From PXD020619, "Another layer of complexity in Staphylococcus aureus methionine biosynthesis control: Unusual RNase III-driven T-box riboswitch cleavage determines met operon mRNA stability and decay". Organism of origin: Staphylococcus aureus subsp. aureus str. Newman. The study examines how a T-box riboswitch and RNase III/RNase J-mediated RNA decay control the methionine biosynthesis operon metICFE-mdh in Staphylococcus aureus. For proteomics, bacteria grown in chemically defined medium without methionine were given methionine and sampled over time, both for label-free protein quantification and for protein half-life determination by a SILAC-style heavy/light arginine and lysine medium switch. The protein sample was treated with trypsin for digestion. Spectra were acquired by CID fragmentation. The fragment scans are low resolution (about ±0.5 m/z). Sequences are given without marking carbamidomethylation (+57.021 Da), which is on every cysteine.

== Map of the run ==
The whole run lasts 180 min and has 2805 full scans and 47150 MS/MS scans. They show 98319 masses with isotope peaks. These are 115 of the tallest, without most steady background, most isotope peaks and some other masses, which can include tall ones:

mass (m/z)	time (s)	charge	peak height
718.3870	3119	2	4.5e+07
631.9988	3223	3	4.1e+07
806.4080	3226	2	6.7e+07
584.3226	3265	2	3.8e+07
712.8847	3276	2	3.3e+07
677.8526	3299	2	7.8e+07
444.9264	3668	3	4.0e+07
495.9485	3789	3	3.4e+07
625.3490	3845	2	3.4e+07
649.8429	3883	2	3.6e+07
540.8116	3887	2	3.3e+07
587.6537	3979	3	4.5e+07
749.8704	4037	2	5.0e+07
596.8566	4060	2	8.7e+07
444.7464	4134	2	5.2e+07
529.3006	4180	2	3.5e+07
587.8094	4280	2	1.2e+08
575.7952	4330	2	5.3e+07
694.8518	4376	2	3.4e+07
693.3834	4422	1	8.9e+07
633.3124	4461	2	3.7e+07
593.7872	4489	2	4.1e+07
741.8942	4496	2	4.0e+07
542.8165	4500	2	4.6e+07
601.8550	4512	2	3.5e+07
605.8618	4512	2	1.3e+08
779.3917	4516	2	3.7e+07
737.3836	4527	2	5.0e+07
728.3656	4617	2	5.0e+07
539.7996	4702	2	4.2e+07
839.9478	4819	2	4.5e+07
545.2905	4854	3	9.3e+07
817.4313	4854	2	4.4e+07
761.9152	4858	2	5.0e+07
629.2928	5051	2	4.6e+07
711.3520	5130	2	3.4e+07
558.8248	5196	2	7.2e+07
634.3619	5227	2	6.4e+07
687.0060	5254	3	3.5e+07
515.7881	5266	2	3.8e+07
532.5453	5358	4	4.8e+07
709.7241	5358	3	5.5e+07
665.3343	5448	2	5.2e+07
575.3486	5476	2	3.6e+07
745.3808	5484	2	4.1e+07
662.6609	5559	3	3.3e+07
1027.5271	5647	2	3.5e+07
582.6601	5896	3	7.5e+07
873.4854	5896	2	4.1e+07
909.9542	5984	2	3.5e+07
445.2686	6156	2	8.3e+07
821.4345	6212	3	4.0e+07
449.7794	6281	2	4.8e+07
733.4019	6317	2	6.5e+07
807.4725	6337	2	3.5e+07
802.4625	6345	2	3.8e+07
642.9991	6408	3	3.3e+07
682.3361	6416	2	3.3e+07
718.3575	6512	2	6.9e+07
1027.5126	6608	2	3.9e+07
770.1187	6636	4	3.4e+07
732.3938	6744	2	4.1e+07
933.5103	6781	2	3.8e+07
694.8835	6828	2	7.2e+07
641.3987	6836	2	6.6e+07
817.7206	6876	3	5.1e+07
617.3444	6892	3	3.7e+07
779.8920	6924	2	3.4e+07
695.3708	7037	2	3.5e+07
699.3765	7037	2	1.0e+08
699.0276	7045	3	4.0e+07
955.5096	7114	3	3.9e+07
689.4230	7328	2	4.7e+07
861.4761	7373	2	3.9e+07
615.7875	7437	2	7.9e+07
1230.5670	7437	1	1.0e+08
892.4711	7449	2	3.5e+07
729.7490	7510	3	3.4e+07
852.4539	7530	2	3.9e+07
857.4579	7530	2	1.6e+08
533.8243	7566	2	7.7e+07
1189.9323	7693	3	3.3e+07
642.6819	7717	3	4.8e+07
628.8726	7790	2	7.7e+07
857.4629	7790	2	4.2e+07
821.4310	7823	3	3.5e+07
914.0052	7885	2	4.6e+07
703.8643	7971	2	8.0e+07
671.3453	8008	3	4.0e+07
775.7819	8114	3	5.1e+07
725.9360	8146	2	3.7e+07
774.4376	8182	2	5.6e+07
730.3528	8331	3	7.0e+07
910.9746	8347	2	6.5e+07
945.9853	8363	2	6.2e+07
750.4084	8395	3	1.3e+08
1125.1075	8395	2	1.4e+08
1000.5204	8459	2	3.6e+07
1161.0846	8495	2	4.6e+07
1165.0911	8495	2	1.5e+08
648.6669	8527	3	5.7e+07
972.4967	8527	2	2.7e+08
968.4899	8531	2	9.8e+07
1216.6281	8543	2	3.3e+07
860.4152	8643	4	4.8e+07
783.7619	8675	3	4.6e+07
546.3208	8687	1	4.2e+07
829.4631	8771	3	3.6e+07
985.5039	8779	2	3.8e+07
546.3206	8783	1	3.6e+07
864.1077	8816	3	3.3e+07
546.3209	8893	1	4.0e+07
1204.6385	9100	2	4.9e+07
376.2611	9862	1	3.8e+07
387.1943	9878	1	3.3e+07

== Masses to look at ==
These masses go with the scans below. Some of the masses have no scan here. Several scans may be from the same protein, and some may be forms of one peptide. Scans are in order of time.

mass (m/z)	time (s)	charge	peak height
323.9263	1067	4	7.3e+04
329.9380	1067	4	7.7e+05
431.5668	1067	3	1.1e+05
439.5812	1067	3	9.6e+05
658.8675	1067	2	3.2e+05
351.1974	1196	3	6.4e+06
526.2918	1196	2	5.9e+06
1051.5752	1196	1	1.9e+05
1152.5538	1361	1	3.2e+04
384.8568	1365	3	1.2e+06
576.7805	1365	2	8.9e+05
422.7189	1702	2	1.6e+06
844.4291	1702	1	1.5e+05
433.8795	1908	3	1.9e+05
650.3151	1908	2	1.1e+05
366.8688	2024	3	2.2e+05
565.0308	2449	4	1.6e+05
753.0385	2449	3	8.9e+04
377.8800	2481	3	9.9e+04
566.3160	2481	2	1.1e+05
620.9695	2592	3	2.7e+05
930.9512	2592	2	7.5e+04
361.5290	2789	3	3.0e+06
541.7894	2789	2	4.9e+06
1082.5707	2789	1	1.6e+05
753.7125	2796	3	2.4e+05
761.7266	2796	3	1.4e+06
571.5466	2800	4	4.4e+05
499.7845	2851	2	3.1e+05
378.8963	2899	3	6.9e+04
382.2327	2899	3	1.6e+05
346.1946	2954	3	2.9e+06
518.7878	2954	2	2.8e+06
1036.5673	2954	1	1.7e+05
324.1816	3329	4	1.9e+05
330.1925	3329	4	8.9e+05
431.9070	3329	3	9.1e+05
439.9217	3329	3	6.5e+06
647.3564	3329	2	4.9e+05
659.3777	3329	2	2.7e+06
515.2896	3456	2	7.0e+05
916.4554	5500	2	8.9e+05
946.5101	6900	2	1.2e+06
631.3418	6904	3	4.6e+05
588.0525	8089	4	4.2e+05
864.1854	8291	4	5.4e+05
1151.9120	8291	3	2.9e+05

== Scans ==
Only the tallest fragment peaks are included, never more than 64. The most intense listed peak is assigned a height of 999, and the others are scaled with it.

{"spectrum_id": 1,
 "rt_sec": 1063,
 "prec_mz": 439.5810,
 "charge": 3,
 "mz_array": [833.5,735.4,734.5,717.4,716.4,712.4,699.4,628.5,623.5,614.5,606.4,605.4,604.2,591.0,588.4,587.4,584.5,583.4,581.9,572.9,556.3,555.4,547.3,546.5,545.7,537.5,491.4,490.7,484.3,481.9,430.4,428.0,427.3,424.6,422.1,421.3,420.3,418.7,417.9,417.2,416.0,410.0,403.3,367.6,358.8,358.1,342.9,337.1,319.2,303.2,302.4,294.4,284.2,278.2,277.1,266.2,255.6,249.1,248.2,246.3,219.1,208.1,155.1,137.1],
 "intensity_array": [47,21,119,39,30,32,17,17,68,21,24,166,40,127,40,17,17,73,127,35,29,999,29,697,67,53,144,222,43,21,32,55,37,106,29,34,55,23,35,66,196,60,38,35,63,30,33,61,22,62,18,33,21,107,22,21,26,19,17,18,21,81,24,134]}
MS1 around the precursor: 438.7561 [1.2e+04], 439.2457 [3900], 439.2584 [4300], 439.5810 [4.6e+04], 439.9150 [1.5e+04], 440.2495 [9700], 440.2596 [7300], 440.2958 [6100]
Fragment annotation:
- y1, 155.1
- y2, 284.2
- y3, 420.3
- y4, 491.4
- y5, 605.4
- y6, 734.5
- y7, 833.5
- y8^2, 490.7
- y9^2, 555.4
- y10^2, 623.5
- y10^3, 416.0
- b2, 208.1
- b4, 484.3
- b5, 583.4
- b6, 712.4
- b10^2, 581.9
- y1-H2O, 137.1
- y2-H2O, 266.2
- y3-NH3, 403.3
- y9-H2O^2, 546.5
- b3-H2O, 319.2
- b5 iso1, 584.5
- y5 iso1, 606.4
- y6 iso1, 735.4
Candidate peptides: {"AK[Label:13C(6)15N(2)]EFVENAK[Label:13C(6)15N(2)]EK[Label:13C(6)15N(2)]": 0.99}

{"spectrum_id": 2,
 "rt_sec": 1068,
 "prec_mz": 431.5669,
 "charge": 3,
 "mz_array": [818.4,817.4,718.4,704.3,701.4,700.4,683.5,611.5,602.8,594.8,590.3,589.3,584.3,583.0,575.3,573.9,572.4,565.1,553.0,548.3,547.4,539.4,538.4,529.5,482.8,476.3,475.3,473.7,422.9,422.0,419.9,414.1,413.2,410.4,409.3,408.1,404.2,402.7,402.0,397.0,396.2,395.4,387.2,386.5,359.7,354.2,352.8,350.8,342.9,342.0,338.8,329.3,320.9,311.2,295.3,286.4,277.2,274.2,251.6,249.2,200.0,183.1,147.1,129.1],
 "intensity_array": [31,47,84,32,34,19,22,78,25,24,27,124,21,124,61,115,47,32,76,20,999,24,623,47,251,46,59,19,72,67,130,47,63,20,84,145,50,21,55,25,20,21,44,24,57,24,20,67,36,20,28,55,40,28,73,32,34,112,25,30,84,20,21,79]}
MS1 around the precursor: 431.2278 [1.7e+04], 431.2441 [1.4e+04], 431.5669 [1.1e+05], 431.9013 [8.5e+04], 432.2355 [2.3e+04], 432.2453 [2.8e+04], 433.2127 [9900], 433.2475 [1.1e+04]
Fragment annotation:
- y1, 147.1
- y3, 404.2
- y4, 475.3
- y5, 589.3
- y5^2, 295.3
- y6, 718.4
- y7, 817.4
- y7^2, 409.3
- y8^2, 482.8
- y9^2, 547.4
- y10^2, 611.5
- y10^3, 408.1
- b2, 200.0
- b3, 329.3
- b5, 575.3
- b6, 704.3
- b10^2, 573.9
- y9-H2O^2, 538.4
- y5 iso1, 590.3
Candidate peptides: {"AKEFVENAKEK": 0.99}

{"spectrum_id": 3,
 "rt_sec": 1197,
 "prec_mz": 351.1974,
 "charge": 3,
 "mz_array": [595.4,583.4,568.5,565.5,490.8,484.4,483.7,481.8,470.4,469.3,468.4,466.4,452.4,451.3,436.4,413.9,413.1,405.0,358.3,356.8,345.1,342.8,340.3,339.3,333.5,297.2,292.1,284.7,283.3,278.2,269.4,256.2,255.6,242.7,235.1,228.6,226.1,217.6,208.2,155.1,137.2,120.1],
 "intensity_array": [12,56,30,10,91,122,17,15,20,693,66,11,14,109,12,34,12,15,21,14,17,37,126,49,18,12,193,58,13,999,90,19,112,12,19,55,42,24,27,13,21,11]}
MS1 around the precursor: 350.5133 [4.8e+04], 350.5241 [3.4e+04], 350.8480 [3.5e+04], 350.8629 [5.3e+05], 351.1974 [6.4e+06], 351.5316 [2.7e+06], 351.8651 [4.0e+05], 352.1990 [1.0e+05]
Against scan 1, the neutral mass is about 265.15 Da lighter. Recurring here: that scan's b4 and b5. Moved by the same mass, divided by the ion's charge: scan 1's y5 to 340.3 (y3 here), y6 to 469.3 (y4 here), y7 to 568.5 (y5 here), y8^2 to 358.3 (y6^2 here), y10^2 to 490.8 (y8^2 here).
Fragment annotation:
- y3, 340.3
- y4, 469.3
- y5, 568.5
- y5^2, 284.7
- y6^2, 358.3
- y8^2, 490.8
- b4, 484.4
- b5, 583.4
- b5^2, 292.1
- y1-H2O, 137.2
- y4-H2O, 451.3
- y4-H2O iso1, 452.4
- y4 iso1, 470.4
Candidate peptides: {"AK[Label:13C(6)15N(2)]EFVENAK[Label:13C(6)15N(2)]": 0.99}

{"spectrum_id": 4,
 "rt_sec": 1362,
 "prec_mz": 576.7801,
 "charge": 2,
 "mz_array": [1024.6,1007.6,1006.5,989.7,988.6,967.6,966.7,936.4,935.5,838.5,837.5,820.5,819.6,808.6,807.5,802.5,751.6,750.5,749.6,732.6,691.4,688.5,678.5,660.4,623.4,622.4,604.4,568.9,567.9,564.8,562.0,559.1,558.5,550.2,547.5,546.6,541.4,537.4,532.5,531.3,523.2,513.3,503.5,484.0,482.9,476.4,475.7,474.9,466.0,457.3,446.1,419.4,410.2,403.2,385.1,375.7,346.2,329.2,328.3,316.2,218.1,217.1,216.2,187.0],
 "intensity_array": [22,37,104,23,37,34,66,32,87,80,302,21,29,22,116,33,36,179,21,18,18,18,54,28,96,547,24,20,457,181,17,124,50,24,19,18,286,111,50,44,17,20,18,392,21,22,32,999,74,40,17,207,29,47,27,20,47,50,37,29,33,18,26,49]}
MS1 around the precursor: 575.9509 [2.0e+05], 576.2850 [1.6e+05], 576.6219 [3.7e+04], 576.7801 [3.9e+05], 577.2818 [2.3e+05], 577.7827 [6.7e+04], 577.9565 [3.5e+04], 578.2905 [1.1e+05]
Fragment annotation:
- y2, 218.1
- y3, 346.2
- y5, 622.4
- y6, 750.5
- y6^2, 375.7
- y7, 837.5
- y7^2, 419.4
- y8, 966.7
- y8^2, 484.0
- y9^2, 541.4
- b2, 187.0
- b3, 316.2
- b4, 403.2
- b5, 531.3
- b6, 678.5
- b7, 807.5
- b8, 935.5
- b9, 1006.5
- y3-H2O, 328.3
- y3-NH3, 329.2
- y4-H2O, 457.3
- y5-H2O, 604.4
- y7-H2O, 819.6
- y8-H2O^2, 474.9
- b4-H2O, 385.1
- b5-H2O, 513.3
- b6-H2O, 660.4
- b9-H2O, 988.6
- precursor-H2O^2, 567.9
- y5 iso1, 623.4
- y6 iso1, 751.6
- b7 iso1, 808.6
- y7 iso1, 838.5
- b8 iso1, 936.4
- y8 iso1, 967.6
- b9-H2O iso1, 989.7
- b9 iso1, 1007.6
Candidate peptides: {"ADESKFEQAK": 0.99}

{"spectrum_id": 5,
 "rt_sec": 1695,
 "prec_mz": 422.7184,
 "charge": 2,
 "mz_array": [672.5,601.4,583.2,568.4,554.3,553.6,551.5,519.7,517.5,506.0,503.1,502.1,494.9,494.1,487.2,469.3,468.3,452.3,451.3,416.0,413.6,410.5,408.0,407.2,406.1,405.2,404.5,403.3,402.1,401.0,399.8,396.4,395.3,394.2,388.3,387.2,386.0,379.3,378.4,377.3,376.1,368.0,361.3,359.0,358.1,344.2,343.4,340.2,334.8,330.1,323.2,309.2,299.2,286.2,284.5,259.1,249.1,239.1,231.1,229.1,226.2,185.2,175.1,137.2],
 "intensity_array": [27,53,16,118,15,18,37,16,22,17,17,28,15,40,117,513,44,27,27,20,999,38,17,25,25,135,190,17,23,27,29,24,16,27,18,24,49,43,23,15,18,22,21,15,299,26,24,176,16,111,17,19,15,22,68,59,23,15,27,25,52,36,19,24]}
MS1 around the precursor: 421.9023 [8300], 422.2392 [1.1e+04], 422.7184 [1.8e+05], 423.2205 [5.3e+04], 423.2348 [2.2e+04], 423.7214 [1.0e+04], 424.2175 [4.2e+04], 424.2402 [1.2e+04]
Relative to scan 3, this peptide measures about 207.15 Da lighter. Recurring here: that scan's y3, y4 and y5.
Fragment annotation:
- y2, 226.2
- y3, 340.2
- y4, 469.3
- y5, 568.4
- y1-H2O, 137.2
- y4-H2O, 451.3
- b2-H2O, 259.1
- b4-H2O, 487.2
- b5-H2O, 601.4
- b6-H2O, 672.5
- a2, 249.1
- b3-H2O or y6^2, 358.1
- precursor-H2O^2, 413.6
Candidate peptides: {"EFVENAK[Label:13C(6)15N(2)]": 0.99}

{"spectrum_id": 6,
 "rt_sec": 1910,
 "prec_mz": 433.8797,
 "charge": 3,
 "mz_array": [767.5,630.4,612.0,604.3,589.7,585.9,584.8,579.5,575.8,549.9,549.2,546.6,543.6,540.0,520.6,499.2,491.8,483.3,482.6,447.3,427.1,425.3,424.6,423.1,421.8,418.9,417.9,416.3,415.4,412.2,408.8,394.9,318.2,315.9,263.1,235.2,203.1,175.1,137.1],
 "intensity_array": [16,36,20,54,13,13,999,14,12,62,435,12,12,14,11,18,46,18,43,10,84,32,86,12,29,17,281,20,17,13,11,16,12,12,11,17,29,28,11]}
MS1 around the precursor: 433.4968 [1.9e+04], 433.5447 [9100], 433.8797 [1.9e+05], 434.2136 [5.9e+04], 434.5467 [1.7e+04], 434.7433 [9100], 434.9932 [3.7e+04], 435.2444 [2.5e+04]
Fragment annotation:
- y5, 630.4
- y7^2, 427.1
- y8^2, 491.8
- y9^2, 549.2
- y10^2, 584.8
- b2, 203.1
- a2, 175.1
Candidate peptides: {"MADESK[Label:13C(6)15N(2)]FEQAK[Label:13C(6)15N(2)]": 0.99}

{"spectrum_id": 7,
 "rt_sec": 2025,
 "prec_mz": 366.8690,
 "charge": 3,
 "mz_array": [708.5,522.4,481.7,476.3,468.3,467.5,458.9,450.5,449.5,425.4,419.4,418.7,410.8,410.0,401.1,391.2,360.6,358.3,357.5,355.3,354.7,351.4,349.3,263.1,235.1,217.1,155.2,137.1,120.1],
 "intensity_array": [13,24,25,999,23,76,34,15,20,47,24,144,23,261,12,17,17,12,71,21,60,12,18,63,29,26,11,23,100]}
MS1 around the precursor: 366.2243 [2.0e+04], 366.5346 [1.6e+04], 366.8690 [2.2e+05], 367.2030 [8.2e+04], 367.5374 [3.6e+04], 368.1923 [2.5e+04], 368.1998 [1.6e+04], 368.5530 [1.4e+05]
Fragment annotation:
- y4, 425.4
- y6, 708.5
- y6^2, 354.7
- y7^2, 418.7
- y8^2, 476.3
- b2, 263.1
- y1-H2O, 137.1
- y7-H2O^2, 410.0
- a2, 235.1
- Imm-F, 120.1
Candidate peptides: {"FDQFK[Label:13C(6)15N(2)]GNVK[Label:13C(6)15N(2)]": 0.99}

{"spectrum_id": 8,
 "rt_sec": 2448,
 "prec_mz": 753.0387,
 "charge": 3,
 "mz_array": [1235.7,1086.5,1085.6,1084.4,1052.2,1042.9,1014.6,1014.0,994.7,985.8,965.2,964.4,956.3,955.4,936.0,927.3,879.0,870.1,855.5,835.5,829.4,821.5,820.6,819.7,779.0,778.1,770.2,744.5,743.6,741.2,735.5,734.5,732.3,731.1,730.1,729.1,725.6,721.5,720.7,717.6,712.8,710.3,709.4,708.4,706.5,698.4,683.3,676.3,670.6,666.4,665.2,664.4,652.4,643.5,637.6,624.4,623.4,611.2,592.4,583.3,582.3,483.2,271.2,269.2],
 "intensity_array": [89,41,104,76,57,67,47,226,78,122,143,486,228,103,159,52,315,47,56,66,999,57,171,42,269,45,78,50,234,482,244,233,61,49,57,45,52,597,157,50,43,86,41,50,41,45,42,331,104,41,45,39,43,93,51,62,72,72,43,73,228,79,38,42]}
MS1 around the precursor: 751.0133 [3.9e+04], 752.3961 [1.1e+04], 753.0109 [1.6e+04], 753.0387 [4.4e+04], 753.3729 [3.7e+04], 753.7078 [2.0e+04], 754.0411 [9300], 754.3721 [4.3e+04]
Fragment annotation:
- y5, 592.4
- y7, 835.5
- y8, 964.4
- y11^2, 664.4
- y13^2, 779.0
- y14^2, 829.4
- y15^2, 879.0
- y16^2, 936.0
- y17^3, 643.5
- y18^2, 1014.0
- y18^3, 676.3
- y19^3, 710.3
- b18^2, 994.7
- b19^2, 1052.2
- y14-H2O^2, 820.6
- y17-H2O^2, 955.4
- b7-H2O, 683.3
- y6 or y12^2, 721.5
Candidate peptides: {"ETVGNVTDNK[Label:13C(6)15N(2)]NLENEGK[Label:13C(6)15N(2)]EDK[Label:13C(6)15N(2)]": 0.99}

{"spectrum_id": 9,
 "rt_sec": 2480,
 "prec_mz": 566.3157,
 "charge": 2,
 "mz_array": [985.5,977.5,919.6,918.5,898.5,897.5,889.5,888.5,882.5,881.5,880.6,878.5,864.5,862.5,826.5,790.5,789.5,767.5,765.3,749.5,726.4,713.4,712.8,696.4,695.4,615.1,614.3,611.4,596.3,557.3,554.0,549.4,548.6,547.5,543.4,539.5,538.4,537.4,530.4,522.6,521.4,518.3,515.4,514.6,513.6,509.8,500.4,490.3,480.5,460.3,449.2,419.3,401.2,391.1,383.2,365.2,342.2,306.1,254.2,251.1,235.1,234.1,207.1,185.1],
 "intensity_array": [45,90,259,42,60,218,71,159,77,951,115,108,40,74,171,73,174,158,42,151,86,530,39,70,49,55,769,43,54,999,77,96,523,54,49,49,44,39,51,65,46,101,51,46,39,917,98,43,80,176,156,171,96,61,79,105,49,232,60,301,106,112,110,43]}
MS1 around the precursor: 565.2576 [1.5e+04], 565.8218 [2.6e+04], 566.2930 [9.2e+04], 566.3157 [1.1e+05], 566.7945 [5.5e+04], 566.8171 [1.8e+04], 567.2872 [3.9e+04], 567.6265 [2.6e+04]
Fragment annotation:
- y3, 383.2
- y6, 696.4
- y7, 767.5
- y8, 881.5
- y9^2, 509.8
- b2, 251.1
- b3, 365.2
- b7, 749.5
- b8, 862.5
- b9, 977.5
- y8-NH3, 864.5
- b2-NH3, 234.1
- b4-NH3, 419.3
- a5, 537.4
- precursor-H2O^2, 557.3
- y8 iso1, 882.5
Candidate peptides: {"IHNAEALLDK[Label:13C(6)15N(2)]": 0.99}

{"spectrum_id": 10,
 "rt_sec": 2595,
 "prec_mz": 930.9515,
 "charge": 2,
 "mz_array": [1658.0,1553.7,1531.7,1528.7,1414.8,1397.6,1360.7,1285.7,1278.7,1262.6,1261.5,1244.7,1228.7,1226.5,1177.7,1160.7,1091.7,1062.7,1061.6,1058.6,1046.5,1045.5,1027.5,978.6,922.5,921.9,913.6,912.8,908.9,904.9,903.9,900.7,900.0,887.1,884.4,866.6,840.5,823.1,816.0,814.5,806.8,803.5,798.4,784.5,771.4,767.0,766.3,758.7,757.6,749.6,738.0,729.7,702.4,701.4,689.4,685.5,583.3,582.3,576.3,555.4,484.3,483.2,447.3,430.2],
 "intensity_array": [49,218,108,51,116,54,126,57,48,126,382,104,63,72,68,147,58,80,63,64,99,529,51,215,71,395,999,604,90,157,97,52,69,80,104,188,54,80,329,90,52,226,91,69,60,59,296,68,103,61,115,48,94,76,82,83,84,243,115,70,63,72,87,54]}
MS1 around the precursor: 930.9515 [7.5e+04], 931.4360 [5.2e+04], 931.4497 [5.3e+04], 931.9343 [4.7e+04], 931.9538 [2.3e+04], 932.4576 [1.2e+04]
Fragment annotation:
- y4, 447.3
- y5, 576.3
- y6, 689.4
- y7, 803.5
- y9, 1045.5
- y10, 1160.7
- y11, 1261.5
- y12, 1360.7
- y13^2, 738.0
- y14, 1531.7
- y14^2, 766.3
- y15^2, 816.0
- y16^2, 866.6
- b7, 701.4
- b10, 1058.6
- b12, 1285.7
- b13, 1414.8
- b14, 1528.7
- b15, 1658.0
- y4-NH3, 430.2
- y9-H2O, 1027.5
- y14-H2O^2, 757.6
- b5-H2O, 483.2
- b6-H2O, 582.3
- b8-H2O, 798.4
- b13-NH3, 1397.6
- precursor-H2O^2, 921.9
- y9 iso1, 1046.5
- y11 iso1, 1262.6
Candidate peptides: {"ETVGNVTDNKNLENEGK": 0.99}

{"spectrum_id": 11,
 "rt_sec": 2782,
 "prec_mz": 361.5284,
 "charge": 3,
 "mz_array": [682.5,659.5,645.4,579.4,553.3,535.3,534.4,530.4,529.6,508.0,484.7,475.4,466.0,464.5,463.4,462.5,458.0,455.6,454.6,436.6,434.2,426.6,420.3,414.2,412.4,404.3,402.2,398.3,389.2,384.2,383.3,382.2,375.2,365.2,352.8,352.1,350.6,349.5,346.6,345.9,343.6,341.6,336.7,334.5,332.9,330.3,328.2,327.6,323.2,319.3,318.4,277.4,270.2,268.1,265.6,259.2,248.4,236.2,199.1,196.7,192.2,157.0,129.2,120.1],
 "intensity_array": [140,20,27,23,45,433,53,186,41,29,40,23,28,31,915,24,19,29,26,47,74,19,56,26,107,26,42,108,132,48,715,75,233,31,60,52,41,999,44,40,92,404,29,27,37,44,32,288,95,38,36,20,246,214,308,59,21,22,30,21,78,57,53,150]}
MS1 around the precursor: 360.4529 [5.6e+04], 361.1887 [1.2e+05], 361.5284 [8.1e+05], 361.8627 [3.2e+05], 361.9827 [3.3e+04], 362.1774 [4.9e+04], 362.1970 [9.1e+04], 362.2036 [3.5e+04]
Fragment annotation:
- y2, 270.2
- y3, 383.3
- y4, 530.4
- y4^2, 265.6
- y5, 645.4
- y5^2, 323.2
- b5, 553.3
- b5-H2O, 535.3
- b6-H2O^2, 341.6
- b7-H2O^2, 398.3
- Imm-F, 120.1
- y3 iso1, 384.2
Candidate peptides: {"EK[Label:13C(6)15N(2)]ATDFIDK[Label:13C(6)15N(2)]": 0.99}

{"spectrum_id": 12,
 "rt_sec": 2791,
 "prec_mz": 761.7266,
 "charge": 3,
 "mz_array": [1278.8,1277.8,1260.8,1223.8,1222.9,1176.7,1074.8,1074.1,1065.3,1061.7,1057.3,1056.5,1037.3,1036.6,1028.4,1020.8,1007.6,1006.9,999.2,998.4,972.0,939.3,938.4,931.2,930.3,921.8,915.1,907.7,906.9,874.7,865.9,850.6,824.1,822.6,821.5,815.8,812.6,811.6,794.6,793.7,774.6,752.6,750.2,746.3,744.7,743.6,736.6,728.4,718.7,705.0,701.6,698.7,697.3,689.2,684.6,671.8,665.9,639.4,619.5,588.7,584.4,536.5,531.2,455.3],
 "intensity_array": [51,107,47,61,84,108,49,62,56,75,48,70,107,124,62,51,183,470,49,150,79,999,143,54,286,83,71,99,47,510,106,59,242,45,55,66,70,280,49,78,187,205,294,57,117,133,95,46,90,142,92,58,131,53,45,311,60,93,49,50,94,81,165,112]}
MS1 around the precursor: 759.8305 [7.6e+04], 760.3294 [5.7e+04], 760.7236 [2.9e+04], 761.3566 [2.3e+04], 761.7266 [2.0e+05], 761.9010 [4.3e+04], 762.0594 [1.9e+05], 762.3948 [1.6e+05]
Fragment annotation:
- y4, 455.3
- y5, 584.4
- y6, 697.3
- y7, 811.6
- y9, 1061.7
- y10, 1176.7
- y11, 1277.8
- y11^2, 639.4
- y12^2, 689.2
- y13^2, 746.3
- y14^2, 774.6
- y15^2, 824.1
- y16^2, 874.7
- y17^2, 939.3
- y18^3, 671.8
- b5, 536.5
- b7, 736.6
- b9, 907.7
- b12, 1222.9
- b16^2, 850.6
- b17^2, 915.1
- b19^2, 1036.6
- b20^2, 1065.3
- y17-H2O^2, 930.3
- b6-H2O, 619.5
- b7-H2O, 718.7
- y18^2 or b10, 1006.9
- y7 iso1, 812.6
- b12 iso1, 1223.8
- y11 iso1, 1278.8
Candidate peptides: {"GNVK[Label:13C(6)15N(2)]ETVGNVTDNK[Label:13C(6)15N(2)]NLENEGK[Label:13C(6)15N(2)]": 0.99}

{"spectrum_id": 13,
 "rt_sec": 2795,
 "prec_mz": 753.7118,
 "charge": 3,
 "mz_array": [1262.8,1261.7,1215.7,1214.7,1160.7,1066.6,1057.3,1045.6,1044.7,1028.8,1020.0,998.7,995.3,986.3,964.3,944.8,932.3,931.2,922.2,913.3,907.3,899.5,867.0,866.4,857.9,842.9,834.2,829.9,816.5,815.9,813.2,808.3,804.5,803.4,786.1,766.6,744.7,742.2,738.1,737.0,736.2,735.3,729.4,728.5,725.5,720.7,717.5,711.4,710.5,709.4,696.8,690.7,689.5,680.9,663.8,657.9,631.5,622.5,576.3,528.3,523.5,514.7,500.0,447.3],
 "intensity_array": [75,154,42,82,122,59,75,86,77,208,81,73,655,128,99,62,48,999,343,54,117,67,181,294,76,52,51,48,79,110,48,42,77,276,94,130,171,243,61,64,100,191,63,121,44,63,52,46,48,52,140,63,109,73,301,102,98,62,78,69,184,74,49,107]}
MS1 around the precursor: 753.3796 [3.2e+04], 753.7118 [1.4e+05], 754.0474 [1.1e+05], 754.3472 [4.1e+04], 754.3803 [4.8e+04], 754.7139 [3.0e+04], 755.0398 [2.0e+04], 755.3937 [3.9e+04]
Against scan 10, this peptide measures about 398.23 Da heavier. The peaks in common include that scan's y6, y7, y9, y10, y11, y14^2, y15^2 and y16^2.
Fragment annotation:
- y4, 447.3
- y5, 576.3
- y6, 689.5
- y7, 803.4
- y9, 1045.6
- y9^2, 523.5
- y10, 1160.7
- y11, 1261.7
- y11^2, 631.5
- y12^2, 680.9
- y14^2, 766.6
- y15^2, 815.9
- y16^2, 866.4
- y17^2, 931.2
- y18^2, 995.3
- y18^3, 663.8
- y19^2, 1044.7
- y19^3, 696.8
- b5, 528.3
- b7, 728.5
- b9, 899.5
- b10, 998.7
- b10^2, 500.0
- b12, 1214.7
- b15^2, 786.1
- b17^2, 907.3
- b18^2, 964.3
- b19^2, 1028.8
- b20^2, 1057.3
- y17-H2O^2, 922.2
- b7 iso1, 729.4
- y7 iso1, 804.5
- b12 iso1, 1215.7
- y11 iso1, 1262.8
Candidate peptides: {"GNVKETVGNVTDNKNLENEGK": 0.99}

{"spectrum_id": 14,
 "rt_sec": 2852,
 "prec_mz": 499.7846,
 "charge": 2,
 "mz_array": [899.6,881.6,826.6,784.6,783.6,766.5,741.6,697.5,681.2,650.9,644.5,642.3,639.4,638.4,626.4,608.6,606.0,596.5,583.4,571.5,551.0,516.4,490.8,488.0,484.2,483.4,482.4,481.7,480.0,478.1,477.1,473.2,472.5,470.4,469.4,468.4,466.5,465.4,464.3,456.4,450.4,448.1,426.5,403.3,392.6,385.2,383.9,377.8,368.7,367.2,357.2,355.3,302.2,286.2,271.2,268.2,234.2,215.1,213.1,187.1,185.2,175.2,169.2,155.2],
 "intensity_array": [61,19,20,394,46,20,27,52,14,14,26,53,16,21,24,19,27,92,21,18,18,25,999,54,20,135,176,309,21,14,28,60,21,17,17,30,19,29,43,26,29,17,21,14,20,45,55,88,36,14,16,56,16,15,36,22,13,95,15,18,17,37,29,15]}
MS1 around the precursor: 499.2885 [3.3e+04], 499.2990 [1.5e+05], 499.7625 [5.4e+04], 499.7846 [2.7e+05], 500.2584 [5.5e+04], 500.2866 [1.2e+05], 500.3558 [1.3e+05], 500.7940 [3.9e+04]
Fragment annotation:
- y2, 268.2
- y3, 355.3
- y4, 483.4
- y5, 596.5
- y6, 697.5
- y7, 784.6
- y8, 899.6
- y8^2, 450.4
- b2, 215.1
- b4, 403.3
- b5, 516.4
- b6, 644.5
- y7-H2O, 766.5
- b4-H2O, 385.2
- b6-H2O, 626.4
- precursor-H2O^2, 490.8
Candidate peptides: {"VDSTLQSLK[Label:13C(6)15N(2)]": 0.99}

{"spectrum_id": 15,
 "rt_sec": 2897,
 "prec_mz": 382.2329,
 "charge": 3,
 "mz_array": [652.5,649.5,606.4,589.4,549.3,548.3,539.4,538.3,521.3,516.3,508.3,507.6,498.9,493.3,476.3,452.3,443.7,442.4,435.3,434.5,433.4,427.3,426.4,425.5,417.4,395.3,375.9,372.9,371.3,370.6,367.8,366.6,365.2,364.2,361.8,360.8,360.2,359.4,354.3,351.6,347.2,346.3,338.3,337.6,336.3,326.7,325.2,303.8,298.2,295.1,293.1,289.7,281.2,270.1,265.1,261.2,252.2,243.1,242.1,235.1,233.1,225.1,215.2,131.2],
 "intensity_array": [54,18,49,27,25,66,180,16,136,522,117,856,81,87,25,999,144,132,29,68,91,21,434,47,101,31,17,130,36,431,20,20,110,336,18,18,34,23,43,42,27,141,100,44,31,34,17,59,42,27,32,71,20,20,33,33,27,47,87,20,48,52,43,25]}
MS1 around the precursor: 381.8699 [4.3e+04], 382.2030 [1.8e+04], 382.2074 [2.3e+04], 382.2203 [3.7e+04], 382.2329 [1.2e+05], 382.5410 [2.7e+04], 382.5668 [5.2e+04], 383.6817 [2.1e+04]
Fragment annotation:
- y2, 298.2
- y3, 426.4
- y4, 539.4
- y5, 652.5
- y5^2, 326.7
- y6^2, 395.3
- y7^2, 452.3
- y8^2, 516.3
- b2, 242.1
- b4, 493.3
- b5, 606.4
- b5^2, 303.8
- b6^2, 360.2
- y3 iso1, 427.3
Candidate peptides: {"LQNHLIQLR[Label:13C(6)15N(4)]": 0.99}

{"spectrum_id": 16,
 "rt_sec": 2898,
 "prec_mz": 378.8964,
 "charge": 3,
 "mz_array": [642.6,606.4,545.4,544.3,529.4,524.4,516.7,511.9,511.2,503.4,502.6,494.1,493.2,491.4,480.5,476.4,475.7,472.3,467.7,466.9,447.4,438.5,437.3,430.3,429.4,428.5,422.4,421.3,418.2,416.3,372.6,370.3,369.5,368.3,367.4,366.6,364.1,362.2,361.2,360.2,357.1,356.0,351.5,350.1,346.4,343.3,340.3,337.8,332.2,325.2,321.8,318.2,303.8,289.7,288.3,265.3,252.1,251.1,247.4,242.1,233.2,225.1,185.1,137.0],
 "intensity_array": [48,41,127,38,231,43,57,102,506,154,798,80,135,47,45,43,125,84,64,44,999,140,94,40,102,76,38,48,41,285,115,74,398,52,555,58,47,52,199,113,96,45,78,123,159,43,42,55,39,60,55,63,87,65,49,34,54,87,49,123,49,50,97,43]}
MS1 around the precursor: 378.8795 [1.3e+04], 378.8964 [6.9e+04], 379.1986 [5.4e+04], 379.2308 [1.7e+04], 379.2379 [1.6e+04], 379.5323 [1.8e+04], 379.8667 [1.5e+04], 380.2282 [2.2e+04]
Against scan 15, this peptide measures about 10.01 Da lighter. Shared peaks include that scan's b2, b4, b5, b5^2 and b6^2. Moved by the same mass, divided by the ion's charge: scan 15's y2 to 288.3, y3 to 416.3, y4 to 529.4, y5 to 642.6, y5^2 to 321.8.
Fragment annotation:
- y2, 288.3
- y3, 416.3
- y4, 529.4
- y5, 642.6
- y5^2, 321.8
- y7^2, 447.4
- y8^2, 511.2
- b2, 242.1
- b4, 493.2
- b5, 606.4
- b5^2, 303.8
- b6^2, 360.2
Candidate peptides: {"LQNHLIQLR": 0.99}

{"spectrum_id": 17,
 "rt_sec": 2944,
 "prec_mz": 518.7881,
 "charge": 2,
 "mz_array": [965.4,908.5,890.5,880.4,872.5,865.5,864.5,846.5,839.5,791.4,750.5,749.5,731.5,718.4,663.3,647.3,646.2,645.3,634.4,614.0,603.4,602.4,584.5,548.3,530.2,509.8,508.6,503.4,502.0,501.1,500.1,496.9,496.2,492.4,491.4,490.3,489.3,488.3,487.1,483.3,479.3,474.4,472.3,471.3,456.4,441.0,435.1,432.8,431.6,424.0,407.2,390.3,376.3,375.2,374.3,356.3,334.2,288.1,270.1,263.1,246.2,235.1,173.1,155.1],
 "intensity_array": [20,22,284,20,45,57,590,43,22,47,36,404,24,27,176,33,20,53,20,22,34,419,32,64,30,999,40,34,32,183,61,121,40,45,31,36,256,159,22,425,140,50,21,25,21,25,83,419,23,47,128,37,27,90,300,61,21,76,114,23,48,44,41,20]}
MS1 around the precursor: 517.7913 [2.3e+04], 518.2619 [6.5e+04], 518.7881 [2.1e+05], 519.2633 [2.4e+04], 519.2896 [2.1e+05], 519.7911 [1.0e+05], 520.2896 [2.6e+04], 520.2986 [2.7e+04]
Fragment annotation:
- y2, 246.2
- y3, 374.3
- y4, 489.3
- y5, 602.4
- y6, 749.5
- y7, 864.5
- y7^2, 432.8
- y8, 965.4
- y8^2, 483.3
- b2, 173.1
- b3, 288.1
- b4, 435.1
- b5, 548.3
- b6, 663.3
- b7, 791.4
- b8, 890.5
- y3-H2O, 356.3
- y4-H2O, 471.3
- y5-H2O, 584.5
- y6-H2O, 731.5
- y7-H2O, 846.5
- b2-H2O, 155.1
- b3-H2O, 270.1
- b5-H2O, 530.2
- b6-H2O, 645.3
- b8-H2O, 872.5
- a4, 407.2
- precursor-H2O^2, 509.8
- y3 iso1, 375.2
- y4 iso1, 490.3
- y5 iso1, 603.4
- b6-H2O iso1, 646.2
- y6 iso1, 750.5
- y7 iso1, 865.5
Candidate peptides: {"ATDFIDKVK": 0.99}

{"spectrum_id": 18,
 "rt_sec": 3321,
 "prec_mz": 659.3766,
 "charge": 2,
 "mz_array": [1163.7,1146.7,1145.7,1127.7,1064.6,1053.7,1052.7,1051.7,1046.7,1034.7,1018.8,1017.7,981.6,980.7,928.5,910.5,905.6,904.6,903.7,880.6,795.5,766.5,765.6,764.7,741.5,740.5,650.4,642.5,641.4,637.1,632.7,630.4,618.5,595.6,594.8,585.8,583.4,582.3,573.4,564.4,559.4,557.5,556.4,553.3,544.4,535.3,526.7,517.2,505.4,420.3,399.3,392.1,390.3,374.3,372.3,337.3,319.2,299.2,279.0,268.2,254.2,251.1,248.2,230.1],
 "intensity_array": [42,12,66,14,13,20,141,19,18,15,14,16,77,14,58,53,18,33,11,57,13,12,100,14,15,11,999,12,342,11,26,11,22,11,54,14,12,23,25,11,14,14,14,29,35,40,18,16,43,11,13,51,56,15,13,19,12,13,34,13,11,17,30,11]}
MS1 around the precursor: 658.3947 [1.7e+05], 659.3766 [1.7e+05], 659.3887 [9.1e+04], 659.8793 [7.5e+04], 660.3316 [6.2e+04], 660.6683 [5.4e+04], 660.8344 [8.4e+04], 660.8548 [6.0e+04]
Relative to scan 11, this peptide measures about 235.18 Da heavier. Shared peaks include that scan's b5. Moved by the same mass: scan 11's y2 to 505.4 (y4 here), y3 to 618.5 (y5 here), y4 to 765.6 (y6 here), y5 to 880.6 (y7 here).
Fragment annotation:
- y3, 390.3
- y4, 505.4
- y5, 618.5
- y6, 765.6
- y7, 880.6
- y8, 981.6
- y9, 1052.7
- y10^2, 594.8
- b5, 553.3
- b8, 928.5
- b10, 1163.7
- b2-H2O, 248.2
- b5-H2O, 535.3
- b8-H2O, 910.5
- b10-H2O, 1145.7
- precursor-H2O^2, 650.4
- y6 iso1, 766.5
- y9 iso1, 1053.7
Candidate peptides: {"EK[Label:13C(6)15N(2)]ATDFIDK[Label:13C(6)15N(2)]VK[Label:13C(6)15N(2)]": 0.99}

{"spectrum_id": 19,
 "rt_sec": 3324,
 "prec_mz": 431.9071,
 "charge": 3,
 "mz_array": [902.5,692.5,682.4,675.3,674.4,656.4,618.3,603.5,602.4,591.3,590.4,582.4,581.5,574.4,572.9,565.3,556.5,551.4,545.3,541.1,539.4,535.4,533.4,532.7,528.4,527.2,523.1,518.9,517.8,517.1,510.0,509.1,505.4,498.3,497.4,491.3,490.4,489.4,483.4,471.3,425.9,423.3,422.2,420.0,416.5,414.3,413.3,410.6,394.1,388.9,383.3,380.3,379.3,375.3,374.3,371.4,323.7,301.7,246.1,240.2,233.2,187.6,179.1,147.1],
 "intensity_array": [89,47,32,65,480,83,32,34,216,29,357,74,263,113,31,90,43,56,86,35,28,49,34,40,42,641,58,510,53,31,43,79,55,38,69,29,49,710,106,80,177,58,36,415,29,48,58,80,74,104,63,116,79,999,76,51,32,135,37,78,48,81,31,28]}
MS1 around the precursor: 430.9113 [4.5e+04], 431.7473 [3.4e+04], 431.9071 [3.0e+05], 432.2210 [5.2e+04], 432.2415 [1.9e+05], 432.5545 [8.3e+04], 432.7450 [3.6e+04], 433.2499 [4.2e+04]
Against scan 17, the neutral mass is about 257.14 Da heavier. The peaks in common include scan 17's y2, y3, y4, y5 and y8^2. Moved by the same mass: scan 17's b3 to 545.3 (b5 here), b4 to 692.5 (b6 here).
Fragment annotation:
- y1, 147.1
- y2, 246.1
- y3, 374.3
- y3^2, 187.6
- y4, 489.4
- y5, 602.4
- y5^2, 301.7
- y6^2, 375.3
- y8^2, 483.4
- y9^2, 518.9
- b5, 545.3
- b6, 692.5
- b10^2, 574.4
- y4-H2O, 471.3
- b2-H2O, 240.2
- b5-H2O, 527.2
- b6-H2O, 674.4
- b8-H2O, 902.5
- b10-H2O^2, 565.3
- precursor-H2O^3, 425.9
- y4 iso1, 490.4
- b5-H2O iso1, 528.4
- y5 iso1, 603.5
- b6-H2O iso1, 675.3
Candidate peptides: {"EKATDFIDKVK": 0.99}

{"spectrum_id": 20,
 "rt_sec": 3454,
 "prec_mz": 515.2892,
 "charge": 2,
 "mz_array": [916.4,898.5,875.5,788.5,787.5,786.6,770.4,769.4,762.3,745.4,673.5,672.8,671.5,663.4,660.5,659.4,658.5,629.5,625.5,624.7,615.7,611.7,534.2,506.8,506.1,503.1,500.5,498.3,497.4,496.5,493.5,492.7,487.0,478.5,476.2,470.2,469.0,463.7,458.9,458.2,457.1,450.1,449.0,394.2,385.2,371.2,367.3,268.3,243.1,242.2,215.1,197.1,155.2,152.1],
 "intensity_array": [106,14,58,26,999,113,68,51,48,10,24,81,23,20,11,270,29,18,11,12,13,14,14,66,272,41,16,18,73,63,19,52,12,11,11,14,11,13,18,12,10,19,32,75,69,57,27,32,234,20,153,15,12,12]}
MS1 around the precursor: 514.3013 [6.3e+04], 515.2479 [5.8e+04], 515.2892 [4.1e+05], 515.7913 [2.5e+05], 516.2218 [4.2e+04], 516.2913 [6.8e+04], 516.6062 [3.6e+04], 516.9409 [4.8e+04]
Fragment annotation:
- y2, 268.3
- y3, 367.3
- y4, 496.5
- y5, 659.4
- y6, 787.5
- y6^2, 394.2
- y7, 916.4
- b2, 243.1
- b3, 371.2
- b5, 663.4
- b6, 762.3
- b7, 875.5
- y6-H2O, 769.4
- y6-NH3, 770.4
- a2, 215.1
- precursor-H2O^2, 506.1
- y5 iso1, 660.5
- y6 iso1, 788.5
Candidate peptides: {"LEQYEVLK[Label:13C(6)15N(2)]": 0.99}

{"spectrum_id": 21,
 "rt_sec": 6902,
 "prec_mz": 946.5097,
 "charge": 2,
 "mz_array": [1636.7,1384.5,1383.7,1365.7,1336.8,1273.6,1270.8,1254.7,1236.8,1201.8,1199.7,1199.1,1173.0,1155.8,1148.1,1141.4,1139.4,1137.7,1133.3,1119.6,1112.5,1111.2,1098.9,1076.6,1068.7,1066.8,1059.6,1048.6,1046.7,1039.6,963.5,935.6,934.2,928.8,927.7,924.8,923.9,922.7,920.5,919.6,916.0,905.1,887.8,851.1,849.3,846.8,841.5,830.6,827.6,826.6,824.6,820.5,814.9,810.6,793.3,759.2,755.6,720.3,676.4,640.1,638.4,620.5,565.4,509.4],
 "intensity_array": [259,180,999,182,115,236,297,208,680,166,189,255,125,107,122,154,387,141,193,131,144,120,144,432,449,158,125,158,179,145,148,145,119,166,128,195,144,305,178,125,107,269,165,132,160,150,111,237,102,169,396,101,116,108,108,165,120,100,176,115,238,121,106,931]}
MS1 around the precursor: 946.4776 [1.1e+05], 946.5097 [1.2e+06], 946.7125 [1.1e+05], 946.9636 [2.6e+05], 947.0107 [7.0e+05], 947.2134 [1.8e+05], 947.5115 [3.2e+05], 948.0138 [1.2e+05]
Fragment annotation:
- y5, 509.4
- y6, 638.4
- y8, 824.6
- y10, 1066.8
- y11, 1137.7
- b7, 755.6
- b8, 826.6
- b10, 1068.7
- b11, 1155.8
- b12, 1254.7
- b13, 1383.7
- b16, 1636.7
- y6-H2O, 620.5
- y9-H2O, 935.6
- y10-H2O, 1048.6
- b12-H2O, 1236.8
- b13-H2O, 1365.7
- b8 iso1, 827.6
- b13 iso1, 1384.5
Candidate peptides: {"AIEIAEQALESVEPGVTK[Label:13C(6)15N(2)]": 0.90}

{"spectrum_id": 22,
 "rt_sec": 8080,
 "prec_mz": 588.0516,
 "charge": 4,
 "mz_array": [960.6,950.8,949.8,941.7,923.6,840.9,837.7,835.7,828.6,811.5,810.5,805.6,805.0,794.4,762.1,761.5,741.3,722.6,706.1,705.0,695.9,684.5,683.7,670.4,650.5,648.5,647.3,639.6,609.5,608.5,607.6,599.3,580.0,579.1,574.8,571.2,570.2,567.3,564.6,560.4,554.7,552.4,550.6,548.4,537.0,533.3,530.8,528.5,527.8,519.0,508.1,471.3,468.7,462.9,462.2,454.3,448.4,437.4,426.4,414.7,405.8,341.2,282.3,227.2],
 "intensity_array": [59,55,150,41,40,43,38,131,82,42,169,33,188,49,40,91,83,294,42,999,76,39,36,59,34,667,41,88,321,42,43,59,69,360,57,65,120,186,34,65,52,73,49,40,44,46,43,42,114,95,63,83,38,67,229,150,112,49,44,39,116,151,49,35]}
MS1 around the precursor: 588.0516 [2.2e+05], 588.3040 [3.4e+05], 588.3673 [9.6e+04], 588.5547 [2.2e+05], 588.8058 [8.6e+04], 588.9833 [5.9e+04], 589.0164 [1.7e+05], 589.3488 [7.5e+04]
Fragment annotation:
- y2, 282.3
- y10^2, 648.5
- y11^2, 705.0
- y12^2, 761.5
- y13^2, 805.0
- b5, 599.3
- b6, 670.4
- b7, 741.3
- b9^2, 471.3
- b10^2, 527.8
- b15^2, 828.6
- b19^3, 722.6
- y10-H2O^2, 639.6
- b10-H2O^2, 519.0
Candidate peptides: {"HQFGEAASLLETEIEK[Label:13C(6)15N(2)]FEPR[Label:13C(6)15N(4)]": 0.99}

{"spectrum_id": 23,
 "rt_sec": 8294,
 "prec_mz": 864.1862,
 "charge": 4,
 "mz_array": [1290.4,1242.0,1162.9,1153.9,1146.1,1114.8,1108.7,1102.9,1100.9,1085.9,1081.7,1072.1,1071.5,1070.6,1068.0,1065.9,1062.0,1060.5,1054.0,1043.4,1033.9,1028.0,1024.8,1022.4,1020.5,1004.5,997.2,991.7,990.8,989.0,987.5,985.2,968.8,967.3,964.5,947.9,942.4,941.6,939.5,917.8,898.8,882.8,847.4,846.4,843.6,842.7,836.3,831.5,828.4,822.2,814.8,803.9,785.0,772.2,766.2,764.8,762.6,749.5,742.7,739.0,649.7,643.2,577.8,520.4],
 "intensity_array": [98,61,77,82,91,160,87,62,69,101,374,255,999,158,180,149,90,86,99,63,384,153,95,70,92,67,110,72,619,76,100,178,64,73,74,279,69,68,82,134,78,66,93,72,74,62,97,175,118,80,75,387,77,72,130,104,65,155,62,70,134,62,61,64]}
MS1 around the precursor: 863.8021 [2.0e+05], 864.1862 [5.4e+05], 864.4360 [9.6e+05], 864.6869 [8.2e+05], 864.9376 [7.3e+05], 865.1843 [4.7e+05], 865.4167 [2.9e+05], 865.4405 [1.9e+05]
Fragment annotation:
- y4, 520.4
- y6, 762.6
- y16^2, 997.2
- y17^2, 1054.0
- y19^2, 1146.1
- y24^3, 947.9
- y26^3, 1033.9
- y27^3, 1071.5
- b18^2, 1028.0
- b19^2, 1085.9
- b21^3, 822.2
- b22^2, 1290.4
- b26^3, 1024.8
- y25^3 or y8, 990.8
Candidate peptides: {"LELEEANDK[Label:13C(6)15N(2)]LANINDK[Label:13C(6)15N(2)]LDDMYDLIEHEVK[Label:13C(6)15N(2)]": 0.99}

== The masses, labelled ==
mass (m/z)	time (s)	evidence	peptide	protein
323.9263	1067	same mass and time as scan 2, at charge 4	AKEFVENAKEK	SAV0840
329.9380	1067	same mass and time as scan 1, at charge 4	AK[Label:13C(6)15N(2)]EFVENAK[Label:13C(6)15N(2)]EK[Label:13C(6)15N(2)]	SAV0840
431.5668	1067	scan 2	AKEFVENAKEK	SAV0840
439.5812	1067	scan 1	AK[Label:13C(6)15N(2)]EFVENAK[Label:13C(6)15N(2)]EK[Label:13C(6)15N(2)]	SAV0840
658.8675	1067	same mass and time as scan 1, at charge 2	AK[Label:13C(6)15N(2)]EFVENAK[Label:13C(6)15N(2)]EK[Label:13C(6)15N(2)]	SAV0840
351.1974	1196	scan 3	AK[Label:13C(6)15N(2)]EFVENAK[Label:13C(6)15N(2)]	SAV0840
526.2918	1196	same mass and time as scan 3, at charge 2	AK[Label:13C(6)15N(2)]EFVENAK[Label:13C(6)15N(2)]	SAV0840
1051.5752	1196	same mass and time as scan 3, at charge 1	AK[Label:13C(6)15N(2)]EFVENAK[Label:13C(6)15N(2)]	SAV0840
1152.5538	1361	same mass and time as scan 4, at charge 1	ADESKFEQAK	SAV0840
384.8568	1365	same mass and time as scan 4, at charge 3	ADESKFEQAK	SAV0840
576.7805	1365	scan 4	ADESKFEQAK	SAV0840
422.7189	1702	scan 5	EFVENAK[Label:13C(6)15N(2)]	SAV0840
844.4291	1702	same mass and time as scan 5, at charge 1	EFVENAK[Label:13C(6)15N(2)]	SAV0840
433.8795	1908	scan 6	MADESK[Label:13C(6)15N(2)]FEQAK[Label:13C(6)15N(2)]	SAV0840
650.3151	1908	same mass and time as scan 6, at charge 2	MADESK[Label:13C(6)15N(2)]FEQAK[Label:13C(6)15N(2)]	SAV0840
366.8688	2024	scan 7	FDQFK[Label:13C(6)15N(2)]GNVK[Label:13C(6)15N(2)]	a variant or close relative of SAV0840
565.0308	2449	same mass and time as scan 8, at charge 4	ETVGNVTDNK[Label:13C(6)15N(2)]NLENEGK[Label:13C(6)15N(2)]EDK[Label:13C(6)15N(2)]	SAV0840
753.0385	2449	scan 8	ETVGNVTDNK[Label:13C(6)15N(2)]NLENEGK[Label:13C(6)15N(2)]EDK[Label:13C(6)15N(2)]	SAV0840
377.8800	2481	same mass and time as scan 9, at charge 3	IHNAEALLDK[Label:13C(6)15N(2)]	ezrA
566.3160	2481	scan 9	IHNAEALLDK[Label:13C(6)15N(2)]	ezrA
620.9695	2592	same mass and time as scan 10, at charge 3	ETVGNVTDNKNLENEGK	SAV0840
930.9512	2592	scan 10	ETVGNVTDNKNLENEGK	SAV0840
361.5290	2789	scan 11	EK[Label:13C(6)15N(2)]ATDFIDK[Label:13C(6)15N(2)]	SAV0840
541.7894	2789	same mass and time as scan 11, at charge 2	EK[Label:13C(6)15N(2)]ATDFIDK[Label:13C(6)15N(2)]	SAV0840
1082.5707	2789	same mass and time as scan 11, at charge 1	EK[Label:13C(6)15N(2)]ATDFIDK[Label:13C(6)15N(2)]	SAV0840
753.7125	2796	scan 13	GNVKETVGNVTDNKNLENEGK	SAV0840
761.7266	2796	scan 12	GNVK[Label:13C(6)15N(2)]ETVGNVTDNK[Label:13C(6)15N(2)]NLENEGK[Label:13C(6)15N(2)]	SAV0840
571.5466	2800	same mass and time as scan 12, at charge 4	GNVK[Label:13C(6)15N(2)]ETVGNVTDNK[Label:13C(6)15N(2)]NLENEGK[Label:13C(6)15N(2)]	SAV0840
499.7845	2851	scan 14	VDSTLQSLK[Label:13C(6)15N(2)]	ezrA
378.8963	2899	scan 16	LQNHLIQLR	ezrA
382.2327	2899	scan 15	LQNHLIQLR[Label:13C(6)15N(4)]	ezrA
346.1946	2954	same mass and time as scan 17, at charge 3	ATDFIDKVK	SAV0840
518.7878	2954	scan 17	ATDFIDKVK	SAV0840
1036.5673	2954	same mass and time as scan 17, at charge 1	ATDFIDKVK	SAV0840
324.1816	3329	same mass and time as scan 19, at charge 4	EKATDFIDKVK	SAV0840
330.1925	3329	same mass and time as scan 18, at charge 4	EK[Label:13C(6)15N(2)]ATDFIDK[Label:13C(6)15N(2)]VK[Label:13C(6)15N(2)]	SAV0840
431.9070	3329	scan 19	EKATDFIDKVK	SAV0840
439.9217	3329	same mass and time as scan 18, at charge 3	EK[Label:13C(6)15N(2)]ATDFIDK[Label:13C(6)15N(2)]VK[Label:13C(6)15N(2)]	SAV0840
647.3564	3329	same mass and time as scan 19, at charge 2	EKATDFIDKVK	SAV0840
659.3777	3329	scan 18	EK[Label:13C(6)15N(2)]ATDFIDK[Label:13C(6)15N(2)]VK[Label:13C(6)15N(2)]	SAV0840
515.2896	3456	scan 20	LEQYEVLK[Label:13C(6)15N(2)]	ezrA
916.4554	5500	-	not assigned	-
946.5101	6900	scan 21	AIEIAEQALESVEPGVTK[Label:13C(6)15N(2)]	ezrA
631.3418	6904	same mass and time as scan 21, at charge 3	AIEIAEQALESVEPGVTK[Label:13C(6)15N(2)]	ezrA
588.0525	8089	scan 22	HQFGEAASLLETEIEK[Label:13C(6)15N(2)]FEPR[Label:13C(6)15N(4)]	ezrA
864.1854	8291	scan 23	LELEEANDK[Label:13C(6)15N(2)]LANINDK[Label:13C(6)15N(2)]LDDMYDLIEHEVK[Label:13C(6)15N(2)]	ezrA
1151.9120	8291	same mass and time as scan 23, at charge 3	LELEEANDK[Label:13C(6)15N(2)]LANINDK[Label:13C(6)15N(2)]LDDMYDLIEHEVK[Label:13C(6)15N(2)]	ezrA

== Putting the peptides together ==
- Scans 1, 2, 3, 4, 5, 6, 7, 8, 10, 11, 12, 13, 17, 18 and 19: 12 peptides of UPF0337 protein SAV0840 (SAV0840, Q99VG5) or of its close relatives.
- Scans 9, 14, 15, 16, 20, 21, 22 and 23: 7 peptides of Septation ring formation regulator EzrA (ezrA, A6QHQ1). These scans cover residues 88-97, 161-188, 254-262, 275-303, 402-410 and 538-555 of its 564 residues.